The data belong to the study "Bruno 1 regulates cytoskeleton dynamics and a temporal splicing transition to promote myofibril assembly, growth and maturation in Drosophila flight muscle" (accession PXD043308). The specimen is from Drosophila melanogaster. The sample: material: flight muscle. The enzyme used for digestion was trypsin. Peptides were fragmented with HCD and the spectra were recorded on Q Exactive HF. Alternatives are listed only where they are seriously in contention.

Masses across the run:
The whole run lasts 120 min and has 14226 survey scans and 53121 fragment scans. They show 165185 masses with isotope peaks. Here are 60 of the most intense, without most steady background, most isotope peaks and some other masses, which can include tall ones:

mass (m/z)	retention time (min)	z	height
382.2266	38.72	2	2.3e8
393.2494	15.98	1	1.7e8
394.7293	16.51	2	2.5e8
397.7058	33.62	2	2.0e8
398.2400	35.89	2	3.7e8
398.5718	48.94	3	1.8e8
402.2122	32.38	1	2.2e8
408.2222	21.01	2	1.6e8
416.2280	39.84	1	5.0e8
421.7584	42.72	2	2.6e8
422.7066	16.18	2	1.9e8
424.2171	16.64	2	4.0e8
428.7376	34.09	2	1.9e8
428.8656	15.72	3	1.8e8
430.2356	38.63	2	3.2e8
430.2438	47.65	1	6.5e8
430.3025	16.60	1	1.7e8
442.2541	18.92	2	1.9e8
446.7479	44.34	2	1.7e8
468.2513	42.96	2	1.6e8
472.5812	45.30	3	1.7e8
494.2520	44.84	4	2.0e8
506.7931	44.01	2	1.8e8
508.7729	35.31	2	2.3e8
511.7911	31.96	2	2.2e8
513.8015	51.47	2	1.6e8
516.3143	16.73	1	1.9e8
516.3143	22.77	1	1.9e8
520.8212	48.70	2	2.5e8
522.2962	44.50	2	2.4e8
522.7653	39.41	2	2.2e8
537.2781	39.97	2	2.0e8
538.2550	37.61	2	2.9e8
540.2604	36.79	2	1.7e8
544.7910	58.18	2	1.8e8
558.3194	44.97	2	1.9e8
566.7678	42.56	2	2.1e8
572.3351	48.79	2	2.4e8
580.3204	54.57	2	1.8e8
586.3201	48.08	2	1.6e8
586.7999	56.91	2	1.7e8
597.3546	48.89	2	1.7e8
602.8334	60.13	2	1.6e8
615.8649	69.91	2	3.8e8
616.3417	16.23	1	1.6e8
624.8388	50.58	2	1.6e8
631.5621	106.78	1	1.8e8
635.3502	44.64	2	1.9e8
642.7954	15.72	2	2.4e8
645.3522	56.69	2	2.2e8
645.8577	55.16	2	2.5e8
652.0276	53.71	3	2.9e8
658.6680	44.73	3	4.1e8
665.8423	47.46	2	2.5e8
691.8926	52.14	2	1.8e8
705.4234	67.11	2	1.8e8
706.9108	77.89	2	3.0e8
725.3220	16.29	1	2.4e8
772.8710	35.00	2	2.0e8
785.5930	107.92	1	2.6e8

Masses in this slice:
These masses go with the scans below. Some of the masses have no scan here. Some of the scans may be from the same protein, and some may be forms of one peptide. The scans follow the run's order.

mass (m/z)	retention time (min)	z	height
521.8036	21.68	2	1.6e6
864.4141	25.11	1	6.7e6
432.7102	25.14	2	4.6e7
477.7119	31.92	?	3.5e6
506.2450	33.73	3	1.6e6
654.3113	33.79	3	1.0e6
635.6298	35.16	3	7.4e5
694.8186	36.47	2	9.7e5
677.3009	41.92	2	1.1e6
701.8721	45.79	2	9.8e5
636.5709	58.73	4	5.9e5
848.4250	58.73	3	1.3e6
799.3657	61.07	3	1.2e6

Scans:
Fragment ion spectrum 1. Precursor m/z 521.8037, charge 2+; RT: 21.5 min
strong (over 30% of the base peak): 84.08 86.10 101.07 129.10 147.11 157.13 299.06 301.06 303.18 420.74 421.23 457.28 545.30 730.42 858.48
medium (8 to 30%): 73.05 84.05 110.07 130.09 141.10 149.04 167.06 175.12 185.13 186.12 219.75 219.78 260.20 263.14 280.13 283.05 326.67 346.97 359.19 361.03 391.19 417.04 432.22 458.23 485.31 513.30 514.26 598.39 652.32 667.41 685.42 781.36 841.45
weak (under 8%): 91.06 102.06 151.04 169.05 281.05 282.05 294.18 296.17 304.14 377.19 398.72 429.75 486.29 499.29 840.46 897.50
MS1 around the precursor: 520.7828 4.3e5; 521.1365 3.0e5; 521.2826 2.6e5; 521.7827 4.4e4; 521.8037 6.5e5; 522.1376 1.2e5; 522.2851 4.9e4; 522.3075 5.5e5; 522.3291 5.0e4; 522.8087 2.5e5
Best match: AIQK[+57.0215]LEQR
ID confidence: 90%
Close rivals: none close
Source protein: Myosin heavy chain, muscle (Mhc, P05661)
Matched peaks: y1 (175.12); y2 (303.18); y3 (432.22); y4 (545.30); y5 (730.42); y6 (858.48); y6(2+) (429.75); y7(2+) (486.29); b2 (185.13); y6-H2O (840.46); y6-NH3 (841.45); y6-H2O(2+) (420.74); y6-NH3(2+) (421.23); a2 (157.13); immonium E-H2O (84.05); immonium L/I (86.10); immonium Q (101.07); immonium E (102.06)

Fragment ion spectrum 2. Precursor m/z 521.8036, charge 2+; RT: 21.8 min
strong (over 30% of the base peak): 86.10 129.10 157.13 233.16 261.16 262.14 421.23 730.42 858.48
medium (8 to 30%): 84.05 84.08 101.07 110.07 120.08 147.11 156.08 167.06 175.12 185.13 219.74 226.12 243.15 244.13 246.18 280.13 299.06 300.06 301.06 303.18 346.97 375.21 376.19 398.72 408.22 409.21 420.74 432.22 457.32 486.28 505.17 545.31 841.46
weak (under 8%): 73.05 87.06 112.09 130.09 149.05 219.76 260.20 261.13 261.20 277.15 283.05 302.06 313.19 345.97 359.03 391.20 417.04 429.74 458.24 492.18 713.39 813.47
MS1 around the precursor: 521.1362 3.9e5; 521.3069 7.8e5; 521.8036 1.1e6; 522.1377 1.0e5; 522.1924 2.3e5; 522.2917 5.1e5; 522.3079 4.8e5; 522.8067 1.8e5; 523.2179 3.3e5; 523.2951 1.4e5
Same precursor as scan 1 and at about the same time. Recurring here: that scan's y1, y2, y3, y4, y5, y6, y6(2+) and y7(2+).
Best match: AIQK[+57.0215]LEQR
ID confidence: 90%
Close rivals: none close
Source protein: Myosin heavy chain, muscle (Mhc, P05661)
Matched peaks: y1 (175.12); y2 (303.18); y3 (432.22); y4 (545.31); y5 (730.42); y6 (858.48); y6(2+) (429.74); y7(2+) (486.28); b2 (185.13); b3 (313.19); y5-NH3 (713.39); y6-NH3 (841.46); y6-H2O(2+) (420.74); y6-NH3(2+) (421.23); a2 (157.13); immonium E-H2O (84.05); immonium L/I (86.10); immonium Q (101.07); immonium R-NH3 (112.09)

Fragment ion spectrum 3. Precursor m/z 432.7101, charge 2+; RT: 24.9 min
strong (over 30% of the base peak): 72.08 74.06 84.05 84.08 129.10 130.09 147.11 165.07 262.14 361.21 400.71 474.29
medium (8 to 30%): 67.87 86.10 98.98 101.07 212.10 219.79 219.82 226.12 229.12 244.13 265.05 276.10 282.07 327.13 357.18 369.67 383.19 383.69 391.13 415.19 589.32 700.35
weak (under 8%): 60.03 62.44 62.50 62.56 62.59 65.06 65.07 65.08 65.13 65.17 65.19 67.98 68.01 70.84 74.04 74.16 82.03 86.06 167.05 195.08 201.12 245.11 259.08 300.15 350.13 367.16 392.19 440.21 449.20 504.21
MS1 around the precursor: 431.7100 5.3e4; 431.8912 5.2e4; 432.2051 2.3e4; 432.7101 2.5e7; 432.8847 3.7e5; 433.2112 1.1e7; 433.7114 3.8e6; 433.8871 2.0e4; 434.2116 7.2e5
Best match: M[+15.9949]QDLVDK
ID confidence: 99%
Close rivals: none close
Source protein: Myosin heavy chain, muscle (Mhc, P05661)
Matched peaks: y1 (147.11); y2 (262.14); y3 (361.21); y4 (474.29); y5 (589.32); b2 (276.10); b3 (391.13); b4 (504.21); y1-H2O (129.10); y1-NH3 (130.09); y2-H2O (244.13); y2-NH3 (245.11); y6-NH3 (700.35); b2-CH4SO (212.10); b2-NH3 (259.08); b3-CH4SO (327.13); b4-CH4SO (440.21); prec-CH4SO(2+) (400.71); int DL-CO (201.12); int DL (229.12); int QDL (357.18); immonium V (72.08); immonium Q-NH3 (84.05); immonium K-NH3 (84.08); immonium L/I (86.10); immonium Q (101.07)

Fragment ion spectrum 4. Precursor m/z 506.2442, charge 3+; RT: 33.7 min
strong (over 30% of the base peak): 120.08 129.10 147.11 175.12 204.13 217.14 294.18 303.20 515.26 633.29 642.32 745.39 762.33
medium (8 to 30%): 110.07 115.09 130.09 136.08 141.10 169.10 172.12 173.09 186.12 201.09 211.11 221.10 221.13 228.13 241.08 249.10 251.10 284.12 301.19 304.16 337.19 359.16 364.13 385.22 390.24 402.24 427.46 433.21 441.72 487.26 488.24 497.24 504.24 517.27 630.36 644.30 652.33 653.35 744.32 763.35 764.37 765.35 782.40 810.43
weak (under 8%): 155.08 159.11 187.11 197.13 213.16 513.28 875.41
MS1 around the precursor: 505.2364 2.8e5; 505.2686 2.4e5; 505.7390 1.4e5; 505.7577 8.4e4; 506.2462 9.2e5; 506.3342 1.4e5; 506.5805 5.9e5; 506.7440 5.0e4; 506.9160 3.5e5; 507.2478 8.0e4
Best match: K[+57.0215]AQQELEEAEER
ID confidence: 80%
Close rivals: [+57.0215]-KAQQELEEAEER - 10%
The fragments leave the site open.
Source protein: Myosin heavy chain, muscle (Mhc, P05661)
Matched peaks (top candidate): y1 (175.12); y2 (304.16); y3 (433.21); y4 (504.24); y5 (633.29); y6 (762.33); y7 (875.41); b3 (385.22); b4 (513.28); b5 (642.32); y6-H2O (744.32); b2-H2O(2+) (120.08)

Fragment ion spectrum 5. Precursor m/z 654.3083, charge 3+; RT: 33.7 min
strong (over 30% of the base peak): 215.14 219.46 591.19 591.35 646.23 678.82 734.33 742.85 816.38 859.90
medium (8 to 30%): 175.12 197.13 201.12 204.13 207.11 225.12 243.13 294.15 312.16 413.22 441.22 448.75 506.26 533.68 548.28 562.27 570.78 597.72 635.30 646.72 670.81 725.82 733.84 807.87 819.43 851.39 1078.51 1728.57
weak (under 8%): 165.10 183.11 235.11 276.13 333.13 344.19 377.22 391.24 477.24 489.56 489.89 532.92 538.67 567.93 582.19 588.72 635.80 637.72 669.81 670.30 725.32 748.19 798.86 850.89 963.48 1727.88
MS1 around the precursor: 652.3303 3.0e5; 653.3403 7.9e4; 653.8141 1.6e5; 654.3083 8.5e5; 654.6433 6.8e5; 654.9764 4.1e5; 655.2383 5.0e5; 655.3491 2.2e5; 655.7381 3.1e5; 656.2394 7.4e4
Best match: ELSFQSEEDRK[+57.0215]NHER
ID confidence: 70%
Close rivals: something else - 30%
Source protein: Myosin heavy chain, muscle (Mhc, P05661), if the peptide is right
Matched peaks: y1 (175.12); y3 (441.22); y6(2+) (448.75); y7(2+) (506.26); y8(2+) (570.78); y9(2+) (635.30); y10(2+) (678.82); y11(2+) (742.85); y12(2+) (816.38); y13(2+) (859.90); b2 (243.13); b4 (477.24); y8-NH3(2+) (562.27); y10-H2O(2+) (669.81); y10-NH3(2+) (670.30); y11-H2O(2+) (733.84); y11-NH3(2+) (734.33); y12-NH3(2+) (807.87); y13-H2O(2+) (850.89); y13-NH3(2+) (851.39); b2-H2O (225.12); b3-H2O (312.16); a2 (215.14); int LS-H2O (183.11); int LS (201.12); int SF-CO (207.11); int SF (235.11); int FQ (276.13)

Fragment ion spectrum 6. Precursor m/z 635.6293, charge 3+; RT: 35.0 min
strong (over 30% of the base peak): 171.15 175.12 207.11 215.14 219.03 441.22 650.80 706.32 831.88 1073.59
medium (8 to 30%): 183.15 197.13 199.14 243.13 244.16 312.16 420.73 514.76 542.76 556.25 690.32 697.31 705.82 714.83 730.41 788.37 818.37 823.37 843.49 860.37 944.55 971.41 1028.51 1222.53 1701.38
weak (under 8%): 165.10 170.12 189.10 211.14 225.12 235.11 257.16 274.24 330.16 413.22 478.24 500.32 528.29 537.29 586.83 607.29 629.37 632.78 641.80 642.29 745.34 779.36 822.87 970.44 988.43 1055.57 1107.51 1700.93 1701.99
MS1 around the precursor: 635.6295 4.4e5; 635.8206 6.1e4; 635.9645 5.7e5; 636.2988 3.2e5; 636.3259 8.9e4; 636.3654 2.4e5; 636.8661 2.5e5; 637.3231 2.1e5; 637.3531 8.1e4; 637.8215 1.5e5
Best match: ELSFQSEEDRKN[+0.9840]HER
ID confidence: 98%
Close rivals: none close
Source protein: Myosin heavy chain, muscle (Mhc, P05661)
Matched peaks: y1 (175.12); y3 (441.22); y4 (556.25); y6(2+) (420.73); y7(2+) (478.24); y8(2+) (542.76); y9(2+) (607.29); y10(2+) (650.80); y11(2+) (714.83); y12(2+) (788.37); y13(2+) (831.88); b2 (243.13); b3 (330.16); y10-H2O(2+) (641.80); y11-H2O(2+) (705.82); y11-NH3(2+) (706.32); y12-H2O(2+) (779.36); y13-H2O(2+) (822.87); y13-NH3(2+) (823.37); b2-H2O (225.12); b3-H2O (312.16); a2 (215.14); int SF-CO (207.11); int SF (235.11); int RKN[+0.9840]H (537.29); y10-H2O(2+)+i (642.29)

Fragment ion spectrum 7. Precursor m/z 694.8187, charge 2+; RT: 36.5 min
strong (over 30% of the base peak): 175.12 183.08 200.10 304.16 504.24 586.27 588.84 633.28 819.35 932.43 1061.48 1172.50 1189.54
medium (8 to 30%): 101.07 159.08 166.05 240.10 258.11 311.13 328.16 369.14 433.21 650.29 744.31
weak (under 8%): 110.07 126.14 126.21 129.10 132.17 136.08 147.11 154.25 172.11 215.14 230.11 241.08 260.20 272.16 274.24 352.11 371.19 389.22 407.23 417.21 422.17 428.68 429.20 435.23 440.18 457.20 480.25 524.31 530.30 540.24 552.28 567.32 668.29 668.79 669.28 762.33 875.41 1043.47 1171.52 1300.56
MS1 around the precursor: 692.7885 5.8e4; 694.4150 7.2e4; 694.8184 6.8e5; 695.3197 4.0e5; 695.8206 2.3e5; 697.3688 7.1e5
Best match: AQQELE[+57.0215]EAEER
ID confidence: 75%
Close rivals: something else - 25%
Source protein: Myosin heavy chain, muscle (Mhc, P05661), if the peptide is right
Matched peaks: y1 (175.12); y2 (304.16); y3 (433.21); y4 (504.24); y5 (633.28); y6 (819.35); y7 (932.43); y8 (1061.48); y9 (1189.54); b2 (200.10); b3 (328.16); b4 (457.20); y8-H2O (1043.47); y9-H2O (1171.52); y9-NH3 (1172.50); y9-H2O(2+) (586.27); y10-NH3 (1300.56); y10-H2O(2+) (650.29); b2-NH3 (183.08); b3-NH3 (311.13); b4-NH3 (440.18); b5-H2O (552.28); a2 (172.11); int QE-CO (230.11); int QE-H2O (240.10); int QE (258.11); int QEL (371.19); int ELE[+57.0215] (429.20); immonium Q (101.07)

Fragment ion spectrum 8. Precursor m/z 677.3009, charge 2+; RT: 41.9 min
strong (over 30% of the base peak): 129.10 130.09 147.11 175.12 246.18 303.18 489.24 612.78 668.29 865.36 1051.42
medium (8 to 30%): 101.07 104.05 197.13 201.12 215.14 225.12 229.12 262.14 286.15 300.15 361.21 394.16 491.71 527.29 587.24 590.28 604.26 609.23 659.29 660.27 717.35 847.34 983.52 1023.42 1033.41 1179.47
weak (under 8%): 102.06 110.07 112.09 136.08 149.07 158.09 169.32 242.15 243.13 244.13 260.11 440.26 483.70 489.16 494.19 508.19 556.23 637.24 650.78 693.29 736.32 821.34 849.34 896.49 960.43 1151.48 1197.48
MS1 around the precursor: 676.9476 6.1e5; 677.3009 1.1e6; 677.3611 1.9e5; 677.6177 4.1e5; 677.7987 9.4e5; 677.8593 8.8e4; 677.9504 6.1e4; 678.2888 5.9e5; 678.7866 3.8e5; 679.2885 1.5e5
Best match: ELENELDGEQR, carrying a sodium ion in place of a proton (+21.982 Da) at an undetermined site
ID confidence: 90%
Close rivals: none close
Source protein: Myosin heavy chain, muscle (Mhc, P05661)
Matched peaks: y1 (175.12); y2 (303.18); y4 (489.24); y5 (604.26); y6 (717.35); y8 (960.43); y9(2+) (556.23); y10(2+) (612.78); b2 (243.13); b3 (394.16); b5 (637.24); b7 (865.36); b9 (1051.42); b10 (1179.47); y1-NH3 (158.09); y2-NH3 (286.15); y5-NH3 (587.24); b2-H2O (225.12); b7-H2O (847.34); b9-H2O (1033.41); a1 (102.06); a2 (215.14); a9 (1023.42); a10 (1151.48); prec-H2O(2+) (668.29); int LD-CO (201.12); int LD (229.12); immonium Q (101.07); immonium R-NH3 (112.09)

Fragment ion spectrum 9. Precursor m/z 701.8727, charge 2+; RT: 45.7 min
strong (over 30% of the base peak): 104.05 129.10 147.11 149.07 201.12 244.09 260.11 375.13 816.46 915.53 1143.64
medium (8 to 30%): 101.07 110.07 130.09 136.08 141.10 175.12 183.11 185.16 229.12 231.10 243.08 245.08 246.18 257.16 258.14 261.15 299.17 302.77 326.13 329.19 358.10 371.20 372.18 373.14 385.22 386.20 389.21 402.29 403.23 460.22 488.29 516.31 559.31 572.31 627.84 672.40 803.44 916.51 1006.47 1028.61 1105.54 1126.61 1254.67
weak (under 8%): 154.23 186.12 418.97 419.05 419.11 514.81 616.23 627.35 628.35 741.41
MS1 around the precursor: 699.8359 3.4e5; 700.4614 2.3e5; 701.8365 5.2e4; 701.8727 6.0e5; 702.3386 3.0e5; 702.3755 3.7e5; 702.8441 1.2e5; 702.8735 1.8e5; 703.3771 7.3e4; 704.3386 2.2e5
Best match: MQDLVDK[+57.0215]LQQK
ID confidence: 70%
Close rivals: something else - 30%
Source protein: Myosin heavy chain, muscle (Mhc, P05661), if the peptide is right
Matched peaks: y1 (147.11); y3 (403.23); y4 (516.31); y6 (816.46); y7 (915.53); y8 (1028.61); y8(2+) (514.81); y9 (1143.64); b2 (260.11); b3 (375.13); y1-H2O (129.10); y1-NH3 (130.09); y2-H2O (257.16); y2-NH3 (258.14); y3-H2O (385.22); y3-NH3 (386.20); y9-NH3 (1126.61); y10-NH3 (1254.67); y10-H2O(2+) (627.35); y10-NH3(2+) (627.84); b2-NH3 (243.08); b3-NH3 (358.10); int DL-CO (201.12); int DL (229.12); int QD (244.09); immonium Q (101.07); immonium M (104.05)

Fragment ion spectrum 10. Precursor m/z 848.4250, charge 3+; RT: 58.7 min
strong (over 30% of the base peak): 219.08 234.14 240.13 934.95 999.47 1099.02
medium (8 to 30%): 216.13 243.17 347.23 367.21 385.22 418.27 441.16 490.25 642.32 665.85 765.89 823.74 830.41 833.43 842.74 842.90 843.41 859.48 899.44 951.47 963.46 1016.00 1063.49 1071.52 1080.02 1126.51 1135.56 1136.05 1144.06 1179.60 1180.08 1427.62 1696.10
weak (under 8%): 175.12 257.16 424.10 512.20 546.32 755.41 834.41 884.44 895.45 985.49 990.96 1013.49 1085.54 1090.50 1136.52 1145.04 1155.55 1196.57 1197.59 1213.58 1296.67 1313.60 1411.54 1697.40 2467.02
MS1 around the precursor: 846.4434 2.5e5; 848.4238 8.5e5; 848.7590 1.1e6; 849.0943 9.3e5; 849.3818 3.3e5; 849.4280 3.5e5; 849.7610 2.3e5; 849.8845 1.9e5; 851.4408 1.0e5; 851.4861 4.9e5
Best match: K[+57.0215]AQQELEEAEERADLAEQAISK
ID confidence: 65%
Close rivals: [+57.0215]-KAQQELEEAEERADLAEQAISK - 10%; something else - 25%
The fragments leave the site open.
Source protein: Myosin heavy chain, muscle (Mhc, P05661), if the peptide is right
Matched peaks (top candidate): y2 (234.14); y3 (347.23); y4 (418.27); y5 (546.32); y8 (859.48); y12(2+) (665.85); y14(2+) (765.89); y15(2+) (830.41); y17(2+) (951.47); y18(2+) (1016.00); y19(2+) (1080.02); y20(2+) (1144.06); b2 (257.16); b3 (385.22); b5 (642.32); b6 (755.41); b7 (884.44); b8 (1013.49); b10 (1213.58); b14(2+) (842.90); b15(2+) (899.44); b16(2+) (934.95); b17(2+) (999.47); b18(2+) (1063.49); b19(2+) (1099.02); b20(2+) (1155.55); y2-H2O (216.13); y19-NH3(2+) (1071.52); y20-NH3(2+) (1135.56); b2-NH3 (240.13); b3-H2O (367.21); b17-NH3(2+) (990.96); b19-NH3(2+) (1090.50); prec-NH3(3+) (842.74)

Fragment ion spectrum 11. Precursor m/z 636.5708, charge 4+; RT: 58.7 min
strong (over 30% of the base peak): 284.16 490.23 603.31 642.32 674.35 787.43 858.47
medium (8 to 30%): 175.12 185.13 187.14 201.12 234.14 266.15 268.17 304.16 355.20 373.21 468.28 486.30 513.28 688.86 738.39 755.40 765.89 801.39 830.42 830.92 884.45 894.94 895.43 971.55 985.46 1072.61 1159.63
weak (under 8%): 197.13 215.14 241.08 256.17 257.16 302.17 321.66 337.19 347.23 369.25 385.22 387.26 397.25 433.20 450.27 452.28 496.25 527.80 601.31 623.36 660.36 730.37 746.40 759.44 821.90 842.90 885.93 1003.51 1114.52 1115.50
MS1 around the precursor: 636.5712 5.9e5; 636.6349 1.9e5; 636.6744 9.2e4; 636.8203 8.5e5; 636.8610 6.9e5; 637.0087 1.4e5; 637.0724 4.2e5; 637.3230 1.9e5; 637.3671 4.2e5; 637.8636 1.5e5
Best match: K[+57.0215]AQQELEEAEERADLAEQAISK
ID confidence: 55%
Close rivals: [+57.0215]-KAQQELEEAEERADLAEQAISK - 20%; something else - 25%
The fragments leave the site open.
Source protein: Myosin heavy chain, muscle (Mhc, P05661), if the peptide is right
Matched peaks (top candidate): y2 (234.14); y3 (347.23); y7 (746.40); y13(2+) (730.37); y14(2+) (765.89); y15(2+) (830.42); y16(2+) (894.94); b2 (257.16); b3 (385.22); b4 (513.28); b5 (642.32); b5(2+) (321.66); b6 (755.40); b7 (884.45); b14(2+) (842.90); y4-NH3(2+) (201.12); y15-NH3(2+) (821.90); y16-H2O(2+) (885.93); b4-NH3 (496.25); b6-NH3 (738.39); y15(2+)+i (830.92)

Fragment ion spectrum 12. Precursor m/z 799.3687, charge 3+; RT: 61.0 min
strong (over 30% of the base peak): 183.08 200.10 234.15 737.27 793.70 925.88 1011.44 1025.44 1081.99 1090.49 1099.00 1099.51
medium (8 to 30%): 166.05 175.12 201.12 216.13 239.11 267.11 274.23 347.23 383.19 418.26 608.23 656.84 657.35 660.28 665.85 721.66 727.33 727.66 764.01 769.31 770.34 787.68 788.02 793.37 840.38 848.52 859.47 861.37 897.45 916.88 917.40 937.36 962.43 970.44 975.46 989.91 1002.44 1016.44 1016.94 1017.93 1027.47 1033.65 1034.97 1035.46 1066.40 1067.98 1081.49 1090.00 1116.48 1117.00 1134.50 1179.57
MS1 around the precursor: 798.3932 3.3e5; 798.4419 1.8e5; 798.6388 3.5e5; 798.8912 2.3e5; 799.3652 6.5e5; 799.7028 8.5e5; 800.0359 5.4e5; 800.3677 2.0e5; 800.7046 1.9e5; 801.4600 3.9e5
Best match: AQQELEEAEERADLAEQAISK with a calcium ion in place of two protons (+37.947 Da) (unlocalised)
ID confidence: 90%
Close rivals: none close
Source protein: Myosin heavy chain, muscle (Mhc, P05661)
Matched peaks: y2 (234.15); y3 (347.23); y4 (418.26); y12(2+) (665.85); y17(2+) (970.44); y18(2+) (1034.97); y19(2+) (1099.00); b2 (200.10); b6 (737.27); b8 (937.36); b9 (1066.40); b13(2+) (769.31); b15(2+) (861.37); b16(2+) (925.88); b17(2+) (989.91); b18(2+) (1025.44); b19(2+) (1081.99); y2-H2O (216.13); y4-NH3(2+) (201.12); y6-H2O (657.35); y12-H2O(2+) (656.84); y19-H2O(2+) (1090.00); y19-NH3(2+) (1090.49); b2-NH3 (183.08); b16-H2O(2+) (916.88); b18-H2O(2+) (1016.44); b18-NH3(2+) (1016.94); b20-H2O(2+) (1116.48); b20-NH3(2+) (1117.00); prec-H2O(3+) (793.37); prec-NH3(3+) (793.70); y18(2+)+i (1035.46)

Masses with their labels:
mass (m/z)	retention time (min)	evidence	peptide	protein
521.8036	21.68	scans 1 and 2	AIQK[+57.0215]LEQR	Mhc
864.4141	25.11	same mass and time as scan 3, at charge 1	M[+15.9949]QDLVDK	Mhc
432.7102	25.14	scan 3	M[+15.9949]QDLVDK	Mhc
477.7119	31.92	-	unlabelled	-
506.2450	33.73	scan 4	K[+57.0215]AQQELEEAEER (site uncertain)	Mhc
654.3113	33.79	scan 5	ELSFQSEEDRK[+57.0215]NHER (uncertain)	Mhc, if the peptide is right
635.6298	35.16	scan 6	ELSFQSEEDRKN[+0.9840]HER	Mhc
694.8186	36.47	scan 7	AQQELE[+57.0215]EAEER (uncertain)	Mhc, if the peptide is right
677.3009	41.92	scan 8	ELENELDGEQR, carrying a sodium ion in place of a proton (+21.982 Da) at an undetermined site	Mhc
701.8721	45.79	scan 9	MQDLVDK[+57.0215]LQQK (uncertain)	Mhc, if the peptide is right
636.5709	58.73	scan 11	K[+57.0215]AQQELEEAEERADLAEQAISK (uncertain)	Mhc, if the peptide is right
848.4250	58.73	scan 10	K[+57.0215]AQQELEEAEERADLAEQAISK (uncertain)	Mhc, if the peptide is right
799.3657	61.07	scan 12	AQQELEEAEERADLAEQAISK plus a calcium ion in place of two protons (+37.947 Da), site not determined	Mhc

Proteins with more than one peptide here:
- Scans 1, 2, 3, 4, 6, 8 and 12: 6 peptides of Myosin heavy chain, muscle (Mhc, P05661). These scans cover residues 1810-1817, 1820-1830, 1848-1869 and 1897-1918 of its 1962 residues. Scans 5, 7, 9, 10 and 11 may belong here too.